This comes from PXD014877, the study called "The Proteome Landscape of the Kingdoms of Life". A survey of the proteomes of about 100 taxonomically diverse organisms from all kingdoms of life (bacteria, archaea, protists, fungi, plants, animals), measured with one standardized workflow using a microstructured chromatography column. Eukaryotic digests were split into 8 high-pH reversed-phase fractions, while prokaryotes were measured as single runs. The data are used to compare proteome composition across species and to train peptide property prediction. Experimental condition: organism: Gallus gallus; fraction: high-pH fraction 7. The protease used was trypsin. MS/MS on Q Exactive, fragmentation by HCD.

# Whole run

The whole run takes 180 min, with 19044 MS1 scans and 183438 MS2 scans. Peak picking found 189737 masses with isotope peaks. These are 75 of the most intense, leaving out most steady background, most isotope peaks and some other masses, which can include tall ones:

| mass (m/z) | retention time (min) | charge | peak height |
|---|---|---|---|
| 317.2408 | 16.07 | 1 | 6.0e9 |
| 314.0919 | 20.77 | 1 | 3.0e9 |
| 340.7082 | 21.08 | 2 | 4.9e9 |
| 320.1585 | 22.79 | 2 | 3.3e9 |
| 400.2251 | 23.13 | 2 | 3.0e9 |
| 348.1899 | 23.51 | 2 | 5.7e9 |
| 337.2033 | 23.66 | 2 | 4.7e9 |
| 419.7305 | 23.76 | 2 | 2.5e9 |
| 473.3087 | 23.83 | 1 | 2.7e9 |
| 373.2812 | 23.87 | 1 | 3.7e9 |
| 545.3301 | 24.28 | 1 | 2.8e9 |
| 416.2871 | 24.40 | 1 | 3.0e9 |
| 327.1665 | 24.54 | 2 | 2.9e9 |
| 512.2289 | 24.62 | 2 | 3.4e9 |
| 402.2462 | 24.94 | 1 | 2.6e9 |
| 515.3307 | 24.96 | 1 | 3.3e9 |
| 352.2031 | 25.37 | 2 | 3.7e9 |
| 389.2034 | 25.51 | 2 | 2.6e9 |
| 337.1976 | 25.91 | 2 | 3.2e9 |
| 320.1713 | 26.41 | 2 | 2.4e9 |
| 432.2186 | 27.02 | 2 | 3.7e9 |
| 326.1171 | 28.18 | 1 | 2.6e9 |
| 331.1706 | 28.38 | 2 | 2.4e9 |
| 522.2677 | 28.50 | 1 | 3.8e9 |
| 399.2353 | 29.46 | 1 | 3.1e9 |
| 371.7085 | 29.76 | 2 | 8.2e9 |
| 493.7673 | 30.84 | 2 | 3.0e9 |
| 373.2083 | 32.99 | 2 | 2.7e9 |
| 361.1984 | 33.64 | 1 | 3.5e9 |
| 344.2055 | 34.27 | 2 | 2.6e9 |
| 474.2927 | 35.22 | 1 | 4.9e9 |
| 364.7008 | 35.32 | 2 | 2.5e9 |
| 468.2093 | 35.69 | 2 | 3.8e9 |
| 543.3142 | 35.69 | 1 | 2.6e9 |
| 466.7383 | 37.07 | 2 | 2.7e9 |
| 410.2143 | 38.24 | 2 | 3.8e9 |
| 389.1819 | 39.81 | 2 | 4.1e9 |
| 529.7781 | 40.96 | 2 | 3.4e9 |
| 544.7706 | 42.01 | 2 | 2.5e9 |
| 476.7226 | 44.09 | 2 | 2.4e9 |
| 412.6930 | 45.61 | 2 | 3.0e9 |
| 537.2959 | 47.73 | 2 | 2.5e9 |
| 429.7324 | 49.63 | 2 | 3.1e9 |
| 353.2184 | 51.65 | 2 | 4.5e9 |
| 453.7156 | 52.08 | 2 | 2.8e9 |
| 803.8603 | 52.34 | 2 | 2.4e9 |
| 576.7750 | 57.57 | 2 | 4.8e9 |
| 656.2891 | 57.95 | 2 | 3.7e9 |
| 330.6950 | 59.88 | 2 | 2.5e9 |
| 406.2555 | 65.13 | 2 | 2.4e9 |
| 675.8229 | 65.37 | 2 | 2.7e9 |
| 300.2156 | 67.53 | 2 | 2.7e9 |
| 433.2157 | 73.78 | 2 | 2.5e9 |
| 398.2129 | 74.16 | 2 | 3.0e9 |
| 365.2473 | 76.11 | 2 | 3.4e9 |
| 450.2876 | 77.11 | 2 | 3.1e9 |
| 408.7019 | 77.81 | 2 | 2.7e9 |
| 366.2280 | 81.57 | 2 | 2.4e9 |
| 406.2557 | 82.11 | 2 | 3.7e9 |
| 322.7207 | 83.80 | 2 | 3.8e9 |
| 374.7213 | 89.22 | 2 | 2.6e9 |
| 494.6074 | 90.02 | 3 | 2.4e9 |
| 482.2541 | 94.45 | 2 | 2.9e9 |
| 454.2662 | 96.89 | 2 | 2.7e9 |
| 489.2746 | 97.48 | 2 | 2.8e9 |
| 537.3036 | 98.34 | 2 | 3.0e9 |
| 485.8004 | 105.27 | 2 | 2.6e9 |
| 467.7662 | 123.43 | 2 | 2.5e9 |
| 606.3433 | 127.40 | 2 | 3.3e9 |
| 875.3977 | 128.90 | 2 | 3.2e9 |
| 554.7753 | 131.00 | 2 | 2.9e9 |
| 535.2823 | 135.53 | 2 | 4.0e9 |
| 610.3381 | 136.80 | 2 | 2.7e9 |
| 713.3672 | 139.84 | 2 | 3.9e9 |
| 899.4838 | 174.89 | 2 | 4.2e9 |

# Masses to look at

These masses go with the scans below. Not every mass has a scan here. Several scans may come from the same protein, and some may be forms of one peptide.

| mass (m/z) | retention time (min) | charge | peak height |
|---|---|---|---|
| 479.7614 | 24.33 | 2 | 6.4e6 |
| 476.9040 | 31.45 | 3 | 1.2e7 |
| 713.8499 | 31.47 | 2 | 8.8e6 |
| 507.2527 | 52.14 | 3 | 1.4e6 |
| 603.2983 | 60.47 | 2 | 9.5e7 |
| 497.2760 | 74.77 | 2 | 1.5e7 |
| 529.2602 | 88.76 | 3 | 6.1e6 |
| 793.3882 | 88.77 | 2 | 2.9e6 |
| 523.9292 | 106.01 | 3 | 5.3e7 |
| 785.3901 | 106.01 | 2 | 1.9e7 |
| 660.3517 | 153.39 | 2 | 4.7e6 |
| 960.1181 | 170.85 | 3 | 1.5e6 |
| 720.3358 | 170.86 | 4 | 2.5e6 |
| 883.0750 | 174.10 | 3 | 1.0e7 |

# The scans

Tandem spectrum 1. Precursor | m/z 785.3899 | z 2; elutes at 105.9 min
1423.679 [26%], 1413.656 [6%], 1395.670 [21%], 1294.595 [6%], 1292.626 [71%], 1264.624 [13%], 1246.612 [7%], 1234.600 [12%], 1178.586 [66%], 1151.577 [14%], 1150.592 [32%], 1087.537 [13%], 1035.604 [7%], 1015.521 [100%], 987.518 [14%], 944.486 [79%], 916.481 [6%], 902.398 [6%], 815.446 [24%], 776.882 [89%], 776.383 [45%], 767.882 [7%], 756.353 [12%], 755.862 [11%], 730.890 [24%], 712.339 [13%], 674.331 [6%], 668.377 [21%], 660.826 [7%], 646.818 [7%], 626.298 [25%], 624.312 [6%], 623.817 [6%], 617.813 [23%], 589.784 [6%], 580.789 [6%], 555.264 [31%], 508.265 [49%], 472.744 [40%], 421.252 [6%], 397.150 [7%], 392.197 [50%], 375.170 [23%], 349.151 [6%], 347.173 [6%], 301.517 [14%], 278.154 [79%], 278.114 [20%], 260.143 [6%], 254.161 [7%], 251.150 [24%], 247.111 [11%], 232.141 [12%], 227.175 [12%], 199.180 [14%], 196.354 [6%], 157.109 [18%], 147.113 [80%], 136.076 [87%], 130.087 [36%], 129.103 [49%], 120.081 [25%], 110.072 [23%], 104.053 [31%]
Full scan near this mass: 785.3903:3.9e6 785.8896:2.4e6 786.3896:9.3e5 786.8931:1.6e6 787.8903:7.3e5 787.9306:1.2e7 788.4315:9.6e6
Interpreted peaks:
ion	m/z
y1+	147.113
y2+	278.154
y3+	392.197
y4+	555.264
y5+	626.298
b2+	254.161
b6+	668.377
b7+	815.446
b8+	944.486
b8++	472.744
b9+	1015.521
b9++	508.265
b10+	1178.586
b11+	1292.626
b11++	646.818
b12+	1423.679
b12++	712.339
y1-H2O+	129.103
y1-NH3+	130.087
y2-H2O+	260.143
y3-NH3+	375.170
y12-H2O+	1395.670
b10-H2O++	580.789
a10+	1150.592
parent-H2O++	776.383
parent-NH3++	776.882
YN internal	278.114
AYN internal	349.151
immonium M	104.053
immonium F	120.081
immonium Y	136.076
Possible peptides: {"RPATELFEAYNMK": 0.99}
From: Nucleolar complex protein 3 homolog (NOC3L, A0A8V0Z576)

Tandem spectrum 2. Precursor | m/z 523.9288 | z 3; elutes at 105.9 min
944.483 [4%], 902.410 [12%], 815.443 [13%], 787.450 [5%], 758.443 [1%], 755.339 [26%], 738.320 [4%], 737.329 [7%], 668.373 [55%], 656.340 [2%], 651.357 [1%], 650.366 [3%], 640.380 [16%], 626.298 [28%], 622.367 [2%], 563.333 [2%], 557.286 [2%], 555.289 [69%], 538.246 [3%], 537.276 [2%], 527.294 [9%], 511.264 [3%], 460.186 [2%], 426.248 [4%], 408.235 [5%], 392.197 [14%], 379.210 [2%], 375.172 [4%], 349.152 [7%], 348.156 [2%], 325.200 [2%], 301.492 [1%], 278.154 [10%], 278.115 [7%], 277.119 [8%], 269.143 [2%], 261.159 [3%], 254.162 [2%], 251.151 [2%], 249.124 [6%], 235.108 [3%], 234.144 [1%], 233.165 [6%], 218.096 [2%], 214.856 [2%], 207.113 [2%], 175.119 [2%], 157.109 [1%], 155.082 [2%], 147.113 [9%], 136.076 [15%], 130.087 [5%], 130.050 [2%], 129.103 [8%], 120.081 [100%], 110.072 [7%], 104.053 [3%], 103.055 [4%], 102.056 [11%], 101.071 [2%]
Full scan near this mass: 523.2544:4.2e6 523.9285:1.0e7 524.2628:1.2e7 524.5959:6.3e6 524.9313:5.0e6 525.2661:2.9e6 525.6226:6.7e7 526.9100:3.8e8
Same neutral mass as scan 1, in a different charge state and at about the same time. Recurring here: that scan's b2+, b6+, b7+, b8+, y1+, y2+, y3+ and y5+.
Interpreted peaks:
ion	m/z
y1+	147.113
y2+	278.154
y3+	392.197
y5+	626.298
y6+	755.339
y7+	902.410
b2+	254.162
b3+	325.200
b4+	426.248
b5+	555.289
b6+	668.373
b7+	815.443
b8+	944.483
y1-H2O+	129.103
y1-NH3+	130.087
y3-NH3+	375.172
y6-H2O+	737.329
y6-NH3+	738.320
b4-H2O+	408.235
b5-H2O+	537.276
b5-H2O++	269.143
b6-H2O+	650.366
a5+	527.294
a6+	640.380
a7+	787.450
AY-CO internal	207.113
LF-CO internal	233.165
AY internal	235.108
FE-CO internal	249.124
LF internal	261.159
FE internal	277.119
YN internal	278.115
FEA internal	348.156
AYN internal	349.152
immonium E	102.056
immonium M	104.053
immonium F	120.081
immonium Y	136.076
Possible peptides: {"RPATELFEAYNMK": 0.99}
From: Nucleolar complex protein 3 homolog (NOC3L, A0A8V0Z576)

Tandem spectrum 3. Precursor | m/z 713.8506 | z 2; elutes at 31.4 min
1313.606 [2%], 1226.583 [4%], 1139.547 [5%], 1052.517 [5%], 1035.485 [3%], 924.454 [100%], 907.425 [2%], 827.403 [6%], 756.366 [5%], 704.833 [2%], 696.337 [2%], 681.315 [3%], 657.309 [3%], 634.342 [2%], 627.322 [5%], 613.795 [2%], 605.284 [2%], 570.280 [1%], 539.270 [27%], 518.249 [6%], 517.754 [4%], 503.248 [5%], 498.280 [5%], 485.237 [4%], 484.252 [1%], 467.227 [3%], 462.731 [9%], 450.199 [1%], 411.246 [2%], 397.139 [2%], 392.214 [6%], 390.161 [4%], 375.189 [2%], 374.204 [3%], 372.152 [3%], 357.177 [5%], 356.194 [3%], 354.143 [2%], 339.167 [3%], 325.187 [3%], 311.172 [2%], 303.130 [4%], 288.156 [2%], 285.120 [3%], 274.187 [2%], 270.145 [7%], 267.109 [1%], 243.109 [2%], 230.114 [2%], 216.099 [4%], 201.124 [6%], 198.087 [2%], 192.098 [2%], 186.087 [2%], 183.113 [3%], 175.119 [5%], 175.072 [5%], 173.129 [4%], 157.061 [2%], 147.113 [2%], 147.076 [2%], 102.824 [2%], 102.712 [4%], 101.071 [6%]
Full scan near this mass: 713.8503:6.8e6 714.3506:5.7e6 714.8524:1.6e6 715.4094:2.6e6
Interpreted peaks:
ion	m/z
y1+	175.119
y2+	274.187
y3+	411.246
y4+	498.280
y5+	627.322
y6+	756.366
y7+	827.403
y8+	924.454
y8++	462.731
y9+	1052.517
y10+	1139.547
y10++	570.280
y11+	1226.583
y11++	613.795
y12+	1313.606
y12++	657.309
b2+	201.124
b3+	288.156
b4+	375.189
b5+	503.248
y8-NH3+	907.425
y9-NH3+	1035.485
y9-H2O++	517.754
y9-NH3++	518.249
y11-NH3++	605.284
b2-H2O+	183.113
b3-H2O+	270.145
b4-H2O+	357.177
b5-H2O+	485.237
a2+	173.129
SS-CO internal	147.076
SS-H2O internal	157.061
SS internal	175.072
SQ-H2O internal	198.087
SQ internal	216.099
SSQ-H2O internal	285.120
SSQ internal	303.130
ESH internal	354.143
SSSQ internal	390.161
immonium Q	101.071
Possible peptides: {"LSSSQPAEESHVR": 0.99}
From: Metastasis-associated protein MTA3 (MTA3, A0A8V0ZDZ1)

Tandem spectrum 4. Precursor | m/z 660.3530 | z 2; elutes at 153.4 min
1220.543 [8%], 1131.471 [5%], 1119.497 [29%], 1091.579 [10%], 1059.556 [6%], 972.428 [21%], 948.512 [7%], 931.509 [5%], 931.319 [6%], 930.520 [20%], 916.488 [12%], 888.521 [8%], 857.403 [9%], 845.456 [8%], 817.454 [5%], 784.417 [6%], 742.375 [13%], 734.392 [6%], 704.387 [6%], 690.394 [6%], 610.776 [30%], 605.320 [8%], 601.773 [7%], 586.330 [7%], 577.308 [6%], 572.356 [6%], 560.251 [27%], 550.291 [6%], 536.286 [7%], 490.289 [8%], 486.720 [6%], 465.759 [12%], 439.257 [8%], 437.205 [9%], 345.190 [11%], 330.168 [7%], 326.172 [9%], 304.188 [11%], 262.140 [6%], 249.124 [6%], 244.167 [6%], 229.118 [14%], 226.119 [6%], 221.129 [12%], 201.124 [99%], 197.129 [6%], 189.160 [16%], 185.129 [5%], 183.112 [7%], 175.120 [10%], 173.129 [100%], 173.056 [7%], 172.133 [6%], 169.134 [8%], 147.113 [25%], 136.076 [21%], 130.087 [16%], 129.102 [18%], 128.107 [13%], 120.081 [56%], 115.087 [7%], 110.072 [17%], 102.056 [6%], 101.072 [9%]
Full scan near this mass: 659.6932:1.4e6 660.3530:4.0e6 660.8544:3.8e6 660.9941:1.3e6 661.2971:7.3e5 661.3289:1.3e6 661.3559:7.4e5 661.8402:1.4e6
Interpreted peaks:
ion	m/z
y1+	147.113
y2+	262.140
y5+	577.308
y6+	690.394
y10+	1091.579
b2+	229.118
y1-H2O+	129.102
y1-NH3+	130.087
b8-NH3+	857.403
a2+	201.124
Possible peptides: {"DISNSLIMLADK": 0.90}
From: Metastasis-associated protein MTA3 (MTA3, A0A8V0ZDZ1)

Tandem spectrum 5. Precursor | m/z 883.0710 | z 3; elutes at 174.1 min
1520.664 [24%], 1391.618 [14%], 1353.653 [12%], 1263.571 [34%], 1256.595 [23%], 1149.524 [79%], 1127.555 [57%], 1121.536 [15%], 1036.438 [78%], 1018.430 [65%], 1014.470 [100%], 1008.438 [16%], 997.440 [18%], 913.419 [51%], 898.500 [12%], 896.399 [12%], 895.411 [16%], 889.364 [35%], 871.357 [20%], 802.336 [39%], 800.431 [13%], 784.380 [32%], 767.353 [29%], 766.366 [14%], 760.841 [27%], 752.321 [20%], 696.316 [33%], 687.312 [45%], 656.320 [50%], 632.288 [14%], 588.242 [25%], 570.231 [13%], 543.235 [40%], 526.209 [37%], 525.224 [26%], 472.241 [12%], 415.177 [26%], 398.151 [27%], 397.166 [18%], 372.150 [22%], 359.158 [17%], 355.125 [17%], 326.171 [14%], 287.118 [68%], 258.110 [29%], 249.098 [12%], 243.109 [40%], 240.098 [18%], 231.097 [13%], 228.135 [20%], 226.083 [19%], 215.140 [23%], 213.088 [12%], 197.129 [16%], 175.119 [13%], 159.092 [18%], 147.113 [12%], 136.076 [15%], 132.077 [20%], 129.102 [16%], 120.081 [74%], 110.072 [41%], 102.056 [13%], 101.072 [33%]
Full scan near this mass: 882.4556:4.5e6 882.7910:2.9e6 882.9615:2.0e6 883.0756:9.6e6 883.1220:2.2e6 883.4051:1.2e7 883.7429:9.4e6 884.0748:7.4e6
Interpreted peaks:
ion	m/z
y2+	287.118
y3+	415.177
y4+	543.235
y5+	656.320
y6+	784.380
y7+	913.419
y8+	1014.470
y9+	1127.555
y10+	1256.595
b5+	588.242
b6+	687.312
b7+	802.336
b8+	889.364
b9+	1036.438
b10+	1149.524
b11+	1263.571
b11++	632.288
b12+	1391.618
b12++	696.316
b13+	1520.664
b13++	760.841
y3-H2O+	397.166
y3-NH3+	398.151
y4-H2O+	525.224
y4-NH3+	526.209
y6-NH3+	767.353
y7-H2O+	895.411
y7-NH3+	896.399
y8-NH3+	997.440
b5-H2O+	570.231
b8-H2O+	871.357
b9-H2O+	1018.430
b13-NH3++	752.321
a9+	1008.438
a10+	1121.536
LT-H2O internal	197.129
TE-H2O internal	213.088
LT internal	215.140
LN internal	228.135
TE internal	231.097
QE-H2O internal	240.098
NQ internal	243.109
QE internal	258.110
TEQ internal	359.158
NQE internal	372.150
QELT internal	472.241
immonium Q	101.072
immonium E	102.056
immonium H	110.072
immonium F	120.081
Possible peptides: {"DTFSHVDSFLNQELTEQLQQHM": 0.99}
From: Nucleolar complex protein 3 homolog (NOC3L, A0A8V0Z576)

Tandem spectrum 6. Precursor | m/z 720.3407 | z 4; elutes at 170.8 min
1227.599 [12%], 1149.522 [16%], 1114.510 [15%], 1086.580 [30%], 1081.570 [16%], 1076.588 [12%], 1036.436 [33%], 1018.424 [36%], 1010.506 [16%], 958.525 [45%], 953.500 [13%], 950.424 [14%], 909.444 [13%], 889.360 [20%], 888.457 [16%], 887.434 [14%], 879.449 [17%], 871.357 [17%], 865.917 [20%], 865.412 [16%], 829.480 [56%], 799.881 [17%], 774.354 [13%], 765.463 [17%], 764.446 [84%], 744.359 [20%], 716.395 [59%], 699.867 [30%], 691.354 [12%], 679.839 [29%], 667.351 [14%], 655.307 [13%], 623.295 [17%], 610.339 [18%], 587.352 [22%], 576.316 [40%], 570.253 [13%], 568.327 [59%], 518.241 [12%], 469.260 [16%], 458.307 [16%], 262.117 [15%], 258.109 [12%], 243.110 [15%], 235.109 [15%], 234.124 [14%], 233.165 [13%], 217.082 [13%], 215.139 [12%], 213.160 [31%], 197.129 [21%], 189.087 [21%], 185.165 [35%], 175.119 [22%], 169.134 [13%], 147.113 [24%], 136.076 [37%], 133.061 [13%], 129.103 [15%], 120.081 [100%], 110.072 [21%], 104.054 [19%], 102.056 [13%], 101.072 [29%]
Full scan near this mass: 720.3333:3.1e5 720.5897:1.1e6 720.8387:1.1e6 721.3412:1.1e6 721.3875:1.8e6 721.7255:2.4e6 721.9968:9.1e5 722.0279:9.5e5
Compared with scan 5, the neutral mass is about 231.14 Da heavier. Shared peaks include scan 5's b8+, b9+ and b10+.
Interpreted peaks:
ion	m/z
y1+	147.113
y4+	518.241
y6+	774.354
y7+	887.434
y10++	623.295
y11++	679.839
y12++	744.359
y14++	865.412
b2+	217.082
b8+	889.360
b9+	1036.436
b10+	1149.522
y1-H2O+	129.103
y10-H2O+	1227.599
y13-NH3++	799.881
b8-H2O+	871.357
b9-H2O+	1018.424
a2+	189.087
immonium Q	101.072
immonium E	102.056
immonium M	104.054
immonium H	110.072
immonium F	120.081
y14++ iso1	865.917
Possible peptides: {"DTFSHVDSFLNQELTEQLQQHM(+15.99)SK": 0.90}
From: Nucleolar complex protein 3 homolog (NOC3L, A0A8V0Z576)

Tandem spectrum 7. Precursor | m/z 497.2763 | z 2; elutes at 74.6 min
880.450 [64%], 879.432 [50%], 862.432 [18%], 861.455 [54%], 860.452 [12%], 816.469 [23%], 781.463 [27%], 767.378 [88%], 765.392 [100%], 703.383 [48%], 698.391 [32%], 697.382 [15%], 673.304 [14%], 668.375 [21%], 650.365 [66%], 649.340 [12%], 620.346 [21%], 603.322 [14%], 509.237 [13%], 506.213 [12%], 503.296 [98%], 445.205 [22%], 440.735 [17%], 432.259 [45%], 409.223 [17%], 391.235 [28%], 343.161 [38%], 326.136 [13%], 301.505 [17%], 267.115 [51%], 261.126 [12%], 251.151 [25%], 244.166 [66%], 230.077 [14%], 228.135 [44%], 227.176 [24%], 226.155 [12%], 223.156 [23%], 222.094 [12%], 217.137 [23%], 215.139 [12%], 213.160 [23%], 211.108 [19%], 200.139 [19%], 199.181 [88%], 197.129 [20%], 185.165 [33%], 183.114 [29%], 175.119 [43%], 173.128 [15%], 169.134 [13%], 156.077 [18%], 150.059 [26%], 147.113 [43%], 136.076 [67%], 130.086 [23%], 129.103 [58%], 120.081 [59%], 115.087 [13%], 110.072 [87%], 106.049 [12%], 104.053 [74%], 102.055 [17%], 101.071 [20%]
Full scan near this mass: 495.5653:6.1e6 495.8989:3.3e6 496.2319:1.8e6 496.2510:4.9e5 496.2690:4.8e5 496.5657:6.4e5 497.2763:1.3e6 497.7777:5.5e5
Interpreted peaks:
ion	m/z
y1+	147.113
y2+	244.166
y3+	391.235
y5+	620.346
y6+	767.378
y7++	440.735
b2+	227.176
b5+	603.322
y1-H2O+	129.103
y1-NH3+	130.086
y2-H2O+	226.155
y6-CH4SO+	703.383
y7-CH4SO+	816.469
a2+	199.181
immonium Q	101.071
immonium M	104.053
immonium F	120.081
Possible peptides: {"ILM(+15.99)QTFPK": 0.99}
From: Nucleolar complex protein 3 homolog (NOC3L, A0A8V0Z576)

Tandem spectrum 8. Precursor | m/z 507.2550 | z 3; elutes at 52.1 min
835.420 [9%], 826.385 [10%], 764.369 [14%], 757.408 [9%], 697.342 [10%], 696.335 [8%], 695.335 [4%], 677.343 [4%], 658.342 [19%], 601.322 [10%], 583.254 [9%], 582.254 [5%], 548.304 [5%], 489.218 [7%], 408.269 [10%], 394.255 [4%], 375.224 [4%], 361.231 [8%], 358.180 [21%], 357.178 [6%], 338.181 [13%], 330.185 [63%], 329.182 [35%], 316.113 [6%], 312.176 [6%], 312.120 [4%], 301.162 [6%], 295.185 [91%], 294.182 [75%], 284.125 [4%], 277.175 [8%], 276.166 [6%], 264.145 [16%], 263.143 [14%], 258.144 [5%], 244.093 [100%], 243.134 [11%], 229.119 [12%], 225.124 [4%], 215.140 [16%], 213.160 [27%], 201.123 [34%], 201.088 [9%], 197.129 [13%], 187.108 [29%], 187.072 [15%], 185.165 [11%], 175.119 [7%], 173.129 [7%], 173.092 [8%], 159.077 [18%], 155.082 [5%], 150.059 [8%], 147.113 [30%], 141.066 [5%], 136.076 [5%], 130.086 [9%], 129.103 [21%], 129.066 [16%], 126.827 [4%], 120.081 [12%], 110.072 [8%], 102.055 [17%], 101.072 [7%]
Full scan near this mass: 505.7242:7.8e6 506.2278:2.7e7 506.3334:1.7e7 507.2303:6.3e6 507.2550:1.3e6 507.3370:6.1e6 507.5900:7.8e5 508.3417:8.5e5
Interpreted peaks:
ion	m/z
y1+	147.113
y4+	548.304
y5+	677.343
y6+	764.369
y7+	835.420
b2+	243.134
y1-H2O+	129.103
y1-NH3+	130.086
y2-H2O+	258.144
b2-H2O+	225.124
a1+	102.055
a2+	215.140
Possible peptides: {"ELLEAEASESK(+57.02)EK": 0.40}
From: Nucleolar complex protein 3 homolog (NOC3L, A0A8V0Z576), if the peptide is right

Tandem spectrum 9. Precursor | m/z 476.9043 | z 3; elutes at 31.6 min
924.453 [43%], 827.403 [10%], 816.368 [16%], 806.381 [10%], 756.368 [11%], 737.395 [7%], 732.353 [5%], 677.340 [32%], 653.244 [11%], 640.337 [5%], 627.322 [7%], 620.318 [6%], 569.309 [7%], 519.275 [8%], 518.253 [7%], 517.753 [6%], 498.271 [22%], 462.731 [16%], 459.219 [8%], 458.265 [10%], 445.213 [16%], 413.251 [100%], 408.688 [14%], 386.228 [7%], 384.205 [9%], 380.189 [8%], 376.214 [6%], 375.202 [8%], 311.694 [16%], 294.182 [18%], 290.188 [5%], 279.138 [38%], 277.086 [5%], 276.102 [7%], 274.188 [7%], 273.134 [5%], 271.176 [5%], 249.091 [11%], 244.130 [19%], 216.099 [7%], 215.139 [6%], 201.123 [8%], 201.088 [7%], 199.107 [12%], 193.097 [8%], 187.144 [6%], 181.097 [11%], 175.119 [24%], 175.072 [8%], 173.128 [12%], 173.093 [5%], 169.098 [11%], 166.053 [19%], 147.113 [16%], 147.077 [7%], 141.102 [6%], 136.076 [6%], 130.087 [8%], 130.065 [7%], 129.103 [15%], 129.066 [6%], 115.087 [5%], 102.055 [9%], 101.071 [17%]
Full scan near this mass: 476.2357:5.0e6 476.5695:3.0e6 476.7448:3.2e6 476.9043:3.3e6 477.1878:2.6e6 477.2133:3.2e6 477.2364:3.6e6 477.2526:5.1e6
Interpreted peaks:
ion	m/z
y1+	175.119
y2+	274.188
y5+	627.322
y6+	756.368
y7+	827.403
y8+	924.453
y8++	462.731
b2+	201.123
y9-H2O++	517.753
a2+	173.128
immonium Q	101.071
immonium E	102.055
y9-H2O++ iso1	518.253
Possible peptides: {"LSSSQPAEESHVR with an M+2 precursor": 0.99}
From: Metastasis-associated protein MTA3 (MTA3, A0A8V0ZDZ1)

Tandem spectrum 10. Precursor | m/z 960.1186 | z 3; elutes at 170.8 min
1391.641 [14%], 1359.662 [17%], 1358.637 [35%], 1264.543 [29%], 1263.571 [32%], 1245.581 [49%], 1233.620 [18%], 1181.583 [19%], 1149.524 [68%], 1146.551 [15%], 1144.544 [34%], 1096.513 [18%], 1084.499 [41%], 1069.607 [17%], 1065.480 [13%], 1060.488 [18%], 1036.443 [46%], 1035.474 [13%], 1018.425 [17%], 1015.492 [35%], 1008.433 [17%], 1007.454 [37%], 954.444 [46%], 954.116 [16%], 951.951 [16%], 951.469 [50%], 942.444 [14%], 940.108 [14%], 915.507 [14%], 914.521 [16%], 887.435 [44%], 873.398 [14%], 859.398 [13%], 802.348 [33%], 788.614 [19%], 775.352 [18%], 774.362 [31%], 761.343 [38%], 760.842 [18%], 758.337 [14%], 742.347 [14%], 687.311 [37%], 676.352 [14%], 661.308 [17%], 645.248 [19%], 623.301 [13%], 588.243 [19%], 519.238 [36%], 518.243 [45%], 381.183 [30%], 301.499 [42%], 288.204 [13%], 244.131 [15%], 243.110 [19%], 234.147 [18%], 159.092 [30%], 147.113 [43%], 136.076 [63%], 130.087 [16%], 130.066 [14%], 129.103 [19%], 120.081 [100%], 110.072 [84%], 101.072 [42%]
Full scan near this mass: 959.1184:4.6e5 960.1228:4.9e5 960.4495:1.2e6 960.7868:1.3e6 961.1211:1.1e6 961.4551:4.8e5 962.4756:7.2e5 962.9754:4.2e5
The same neutral mass as scan 6, in a different charge state and at about the same time. Shared peaks include that scan's b9+, b10+, y1+, y4+, y6+, y7+ and y10++.
Interpreted peaks:
ion	m/z
y1+	147.113
y2+	234.147
y3+	381.183
y4+	518.243
y6+	774.362
y7+	887.435
y8+	1015.492
y9+	1144.544
y10+	1245.581
y10++	623.301
y18++	1096.513
b5+	588.243
b6+	687.311
b7+	802.348
b9+	1036.443
b10+	1149.524
b11+	1263.571
b12+	1391.641
b13++	760.842
y1-H2O+	129.103
y1-NH3+	130.087
b9-H2O+	1018.425
b15-NH3++	859.398
parent-H2O+++	954.116
parent-NH3+++	954.444
NQ internal	243.110
immonium Q	101.072
immonium H	110.072
immonium F	120.081
Possible peptides: {"DTFSHVDSFLNQELTEQLQQHM(+15.99)SK": 0.99}
From: Nucleolar complex protein 3 homolog (NOC3L, A0A8V0Z576)

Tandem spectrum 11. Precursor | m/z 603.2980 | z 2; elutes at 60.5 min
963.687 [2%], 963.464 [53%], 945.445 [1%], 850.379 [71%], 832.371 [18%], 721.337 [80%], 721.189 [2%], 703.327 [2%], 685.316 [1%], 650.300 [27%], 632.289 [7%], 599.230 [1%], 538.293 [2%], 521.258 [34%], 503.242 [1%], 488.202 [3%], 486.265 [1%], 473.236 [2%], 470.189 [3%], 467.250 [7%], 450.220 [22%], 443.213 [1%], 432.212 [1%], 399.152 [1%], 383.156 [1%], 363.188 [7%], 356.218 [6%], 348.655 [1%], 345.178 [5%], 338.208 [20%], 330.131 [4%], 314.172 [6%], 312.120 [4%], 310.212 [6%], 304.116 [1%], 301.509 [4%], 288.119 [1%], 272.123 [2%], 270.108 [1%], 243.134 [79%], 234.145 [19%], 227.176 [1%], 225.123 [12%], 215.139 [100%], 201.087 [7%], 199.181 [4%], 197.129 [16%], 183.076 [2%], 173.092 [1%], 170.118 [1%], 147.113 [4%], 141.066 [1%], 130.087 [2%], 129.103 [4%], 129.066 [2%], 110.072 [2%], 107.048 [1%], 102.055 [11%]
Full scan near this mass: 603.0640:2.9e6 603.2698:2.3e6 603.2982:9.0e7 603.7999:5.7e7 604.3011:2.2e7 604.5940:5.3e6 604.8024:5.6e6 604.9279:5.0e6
Interpreted peaks:
ion	m/z
y1+	147.113
y2+	234.145
y3+	363.188
y4+	450.220
y5+	521.258
y6+	650.300
y7+	721.337
y8+	850.379
y9+	963.464
b2+	243.134
b3+	356.218
y1-H2O+	129.103
y1-NH3+	130.087
y3-H2O+	345.178
y4-H2O+	432.212
y5-H2O+	503.242
y6-H2O+	632.289
y7-H2O+	703.327
y8-H2O+	832.371
y9-H2O+	945.445
b2-H2O+	225.123
b3-H2O+	338.208
b4-H2O+	467.250
b5-H2O+	538.293
a1+	102.055
a2+	215.139
EA-CO internal	173.092
EA-H2O internal	183.076
LL-CO internal	199.181
EA internal	201.087
LL internal	227.176
EAS-H2O internal	270.108
AEA internal	272.123
EAS internal	288.119
SES internal	304.116
EAE-H2O internal	312.120
LEA internal	314.172
EAE internal	330.131
LEAE internal	443.213
Possible peptides: {"ELLEAEASESK": 0.99}
From: Nucleolar complex protein 3 homolog (NOC3L, A0A8V0Z576)

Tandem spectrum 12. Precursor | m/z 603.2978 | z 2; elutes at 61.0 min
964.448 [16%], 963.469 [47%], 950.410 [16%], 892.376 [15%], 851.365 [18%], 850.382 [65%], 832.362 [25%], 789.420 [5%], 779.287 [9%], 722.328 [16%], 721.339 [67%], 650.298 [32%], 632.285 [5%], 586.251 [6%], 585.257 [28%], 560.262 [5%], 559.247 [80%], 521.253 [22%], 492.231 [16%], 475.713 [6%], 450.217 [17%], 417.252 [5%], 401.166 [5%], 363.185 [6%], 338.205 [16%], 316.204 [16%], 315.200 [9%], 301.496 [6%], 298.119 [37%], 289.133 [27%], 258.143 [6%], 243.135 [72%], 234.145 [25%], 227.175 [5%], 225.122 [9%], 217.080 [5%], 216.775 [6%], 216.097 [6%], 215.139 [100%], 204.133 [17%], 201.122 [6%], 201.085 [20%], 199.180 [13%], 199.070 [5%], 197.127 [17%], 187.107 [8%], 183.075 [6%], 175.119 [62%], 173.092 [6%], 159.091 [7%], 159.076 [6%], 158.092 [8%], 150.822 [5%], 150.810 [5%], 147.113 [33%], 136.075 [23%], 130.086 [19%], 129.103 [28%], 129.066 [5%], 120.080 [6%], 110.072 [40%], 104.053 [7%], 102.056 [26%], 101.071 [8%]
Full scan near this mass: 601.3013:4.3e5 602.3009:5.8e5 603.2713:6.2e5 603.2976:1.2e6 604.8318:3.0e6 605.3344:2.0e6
Same precursor as scan 11. The peaks in common include that scan's y2+, y3+, y4+, y5+, y6+, y7+, y8+ and y9+.
Interpreted peaks:
ion	m/z
y1+	147.113
y2+	234.145
y3+	363.185
y4+	450.217
y5+	521.253
y6+	650.298
y7+	721.339
y8+	850.382
y9+	963.469
b2+	243.135
y1-H2O+	129.103
y1-NH3+	130.086
y6-H2O+	632.285
y8-H2O+	832.362
b2-H2O+	225.122
b3-H2O+	338.205
a1+	102.056
a2+	215.139
AS internal	159.076
SE-H2O internal	199.070
LL-CO internal	199.180
SE internal	217.080
LL internal	227.175
EAEA internal	401.166
Possible peptides: {"ELLEAEASESK": 0.99}
From: Nucleolar complex protein 3 homolog (NOC3L, A0A8V0Z576)

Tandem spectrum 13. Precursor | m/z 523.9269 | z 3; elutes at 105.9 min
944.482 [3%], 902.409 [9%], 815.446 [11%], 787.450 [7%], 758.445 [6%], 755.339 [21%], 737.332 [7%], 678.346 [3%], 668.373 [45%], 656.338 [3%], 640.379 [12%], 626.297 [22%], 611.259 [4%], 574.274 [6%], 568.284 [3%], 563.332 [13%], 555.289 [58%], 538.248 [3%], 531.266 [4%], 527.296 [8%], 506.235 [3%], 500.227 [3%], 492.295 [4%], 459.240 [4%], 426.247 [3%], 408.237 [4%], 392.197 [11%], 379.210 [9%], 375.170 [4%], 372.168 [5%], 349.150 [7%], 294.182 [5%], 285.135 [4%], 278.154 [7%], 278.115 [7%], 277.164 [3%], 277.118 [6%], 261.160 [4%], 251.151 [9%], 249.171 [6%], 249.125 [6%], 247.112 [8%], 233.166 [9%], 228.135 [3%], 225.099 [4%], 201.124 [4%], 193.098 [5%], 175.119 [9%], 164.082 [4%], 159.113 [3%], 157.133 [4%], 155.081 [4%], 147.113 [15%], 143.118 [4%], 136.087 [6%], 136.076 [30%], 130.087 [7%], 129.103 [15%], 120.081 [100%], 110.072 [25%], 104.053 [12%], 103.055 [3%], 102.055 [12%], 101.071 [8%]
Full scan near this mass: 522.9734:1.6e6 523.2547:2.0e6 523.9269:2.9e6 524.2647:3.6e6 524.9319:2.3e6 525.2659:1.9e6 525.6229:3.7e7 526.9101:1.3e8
The same precursor as scan 2 and at about the same time. The peaks in common include scan 2's b7+, b8+, y1+, y2+, y3+, y5+, y6+ and y7+.
Interpreted peaks:
ion	m/z
y1+	147.113
y2+	278.154
y3+	392.197
y5+	626.297
y6+	755.339
y7+	902.409
b4+	426.247
b5+	555.289
b6+	668.373
b7+	815.446
b8+	944.482
y1-H2O+	129.103
y1-NH3+	130.087
y3-NH3+	375.170
y6-H2O+	737.332
b4-H2O+	408.237
a5+	527.296
a6+	640.379
a7+	787.450
LF-CO internal	233.166
FE-CO internal	249.125
LF internal	261.160
FE internal	277.118
YN internal	278.115
AYN internal	349.150
immonium E	102.055
immonium M	104.053
immonium F	120.081
immonium Y	136.076
Possible peptides: {"RPATELFEAYNMK": 0.99}
From: Nucleolar complex protein 3 homolog (NOC3L, A0A8V0Z576)

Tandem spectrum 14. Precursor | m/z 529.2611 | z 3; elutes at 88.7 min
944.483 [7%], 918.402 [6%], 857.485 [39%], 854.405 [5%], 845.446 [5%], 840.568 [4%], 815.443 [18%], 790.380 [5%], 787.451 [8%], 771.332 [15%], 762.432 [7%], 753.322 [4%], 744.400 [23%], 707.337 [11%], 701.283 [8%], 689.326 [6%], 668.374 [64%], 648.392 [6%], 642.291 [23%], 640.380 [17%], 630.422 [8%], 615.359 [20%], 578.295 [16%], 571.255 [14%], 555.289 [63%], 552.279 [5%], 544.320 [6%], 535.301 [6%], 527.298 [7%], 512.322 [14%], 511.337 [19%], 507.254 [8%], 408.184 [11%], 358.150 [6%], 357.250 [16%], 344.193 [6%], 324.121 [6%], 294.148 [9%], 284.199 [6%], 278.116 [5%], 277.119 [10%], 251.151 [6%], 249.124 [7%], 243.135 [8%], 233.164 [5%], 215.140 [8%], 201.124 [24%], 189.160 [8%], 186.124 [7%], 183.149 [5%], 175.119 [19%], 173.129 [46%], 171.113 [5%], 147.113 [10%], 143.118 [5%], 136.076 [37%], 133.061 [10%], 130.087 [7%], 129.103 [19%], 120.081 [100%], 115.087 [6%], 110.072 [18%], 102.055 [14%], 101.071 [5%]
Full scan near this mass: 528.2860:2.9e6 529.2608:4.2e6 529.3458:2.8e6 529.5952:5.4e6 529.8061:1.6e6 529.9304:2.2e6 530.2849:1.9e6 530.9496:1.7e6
Relative to scan 1, this peptide measures about 16.00 Da heavier. The peaks in common include scan 1's b6+, b7+, b8+ and y1+. Moved by the same mass: that scan's y2+ to 294.148, y4+ to 571.255, y5+ to 642.291.
Interpreted peaks:
ion	m/z
y1+	147.113
y2+	294.148
y4+	571.255
y5+	642.291
y6+	771.332
y7+	918.402
b5+	555.289
b6+	668.374
b7+	815.443
b8+	944.483
y1-H2O+	129.103
y1-NH3+	130.087
y2-NH3+	277.119
y3-CH4SO+	344.193
y4-CH4SO+	507.254
y5-CH4SO+	578.295
y6-CH4SO+	707.337
y6-H2O+	753.322
y7-CH4SO+	854.405
a5+	527.298
a6+	640.380
a7+	787.451
EL-CO internal	215.140
EL internal	243.135
YN internal	278.116
immonium E	102.055
immonium F	120.081
immonium Y	136.076
Possible peptides: {"RPATELFEAYNM(+15.99)K": 0.99}
From: Nucleolar complex protein 3 homolog (NOC3L, A0A8V0Z576)

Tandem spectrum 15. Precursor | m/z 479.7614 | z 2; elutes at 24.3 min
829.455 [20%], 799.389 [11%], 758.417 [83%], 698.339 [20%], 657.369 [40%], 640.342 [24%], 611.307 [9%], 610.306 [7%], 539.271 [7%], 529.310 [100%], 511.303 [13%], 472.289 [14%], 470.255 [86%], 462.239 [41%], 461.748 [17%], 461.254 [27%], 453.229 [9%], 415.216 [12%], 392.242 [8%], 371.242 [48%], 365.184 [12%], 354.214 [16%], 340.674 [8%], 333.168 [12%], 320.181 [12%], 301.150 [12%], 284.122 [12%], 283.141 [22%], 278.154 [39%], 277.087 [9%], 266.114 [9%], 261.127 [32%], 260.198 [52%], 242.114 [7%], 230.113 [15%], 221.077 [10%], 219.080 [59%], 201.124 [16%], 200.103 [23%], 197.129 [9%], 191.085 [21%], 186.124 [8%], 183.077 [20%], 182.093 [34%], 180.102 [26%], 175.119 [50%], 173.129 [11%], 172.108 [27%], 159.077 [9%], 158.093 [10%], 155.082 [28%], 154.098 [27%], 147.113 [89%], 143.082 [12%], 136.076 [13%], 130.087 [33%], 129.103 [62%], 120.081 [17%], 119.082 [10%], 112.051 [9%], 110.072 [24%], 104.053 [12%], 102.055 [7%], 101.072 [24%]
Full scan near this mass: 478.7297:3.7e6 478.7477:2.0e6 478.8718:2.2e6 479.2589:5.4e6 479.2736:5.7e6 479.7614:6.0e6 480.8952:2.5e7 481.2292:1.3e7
Interpreted peaks:
ion	m/z
y1+	175.119
y3+	371.242
y4+	472.289
y5+	529.310
y6+	657.369
y7+	758.417
y8+	829.455
b2+	200.103
b3+	301.150
y1-NH3+	158.093
y3-NH3+	354.214
y5-H2O+	511.303
y6-NH3+	640.342
y6-H2O++	320.181
b2-H2O+	182.093
b2-NH3+	183.077
b3-H2O+	283.141
b3-NH3+	284.122
a1+	101.072
a2+	172.108
parent-H2O++	470.255
GT internal	159.077
PV internal	197.129
TQ internal	230.113
Possible peptides: {"QATQGTPVR with an M+1 precursor": 0.99}
From: Metastasis-associated protein MTA3 (MTA3, A0A8V0ZDZ1)

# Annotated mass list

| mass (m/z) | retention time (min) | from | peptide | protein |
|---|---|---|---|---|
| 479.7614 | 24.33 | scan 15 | QATQGTPVR with an M+1 precursor | MTA3 |
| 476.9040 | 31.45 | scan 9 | LSSSQPAEESHVR with an M+2 precursor | MTA3 |
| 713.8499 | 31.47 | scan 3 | LSSSQPAEESHVR | MTA3 |
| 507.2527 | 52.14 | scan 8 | ELLEAEASESK(+57.02)EK (only a guess) | NOC3L, if the peptide is right |
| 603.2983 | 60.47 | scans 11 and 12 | ELLEAEASESK | NOC3L |
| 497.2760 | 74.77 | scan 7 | ILM(+15.99)QTFPK | NOC3L |
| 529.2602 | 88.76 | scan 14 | RPATELFEAYNM(+15.99)K | NOC3L |
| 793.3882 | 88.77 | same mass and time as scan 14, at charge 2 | RPATELFEAYNM(+15.99)K | NOC3L |
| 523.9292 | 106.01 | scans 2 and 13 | RPATELFEAYNMK | NOC3L |
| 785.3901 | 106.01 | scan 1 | RPATELFEAYNMK | NOC3L |
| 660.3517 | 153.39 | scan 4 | DISNSLIMLADK | MTA3 |
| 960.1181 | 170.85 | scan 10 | DTFSHVDSFLNQELTEQLQQHM(+15.99)SK | NOC3L |
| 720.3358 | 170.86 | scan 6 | DTFSHVDSFLNQELTEQLQQHM(+15.99)SK | NOC3L |
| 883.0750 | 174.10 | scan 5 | DTFSHVDSFLNQELTEQLQQHM | NOC3L |

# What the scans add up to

- Scans 1, 2, 5, 6, 7, 10, 11, 12, 13 and 14: 5 peptides of Nucleolar complex protein 3 homolog (NOC3L, A0A8V0Z576). These scans cover residues 472-482, 649-656, 724-736 and 753-776 of its 795 residues. Scan 8 may belong here too.
- Scans 3, 4, 9 and 15: 3 peptides of Metastasis-associated protein MTA3 (MTA3, A0A8V0ZDZ1). These scans cover residues 50-61, 427-439 and 445-453 of its 706 residues.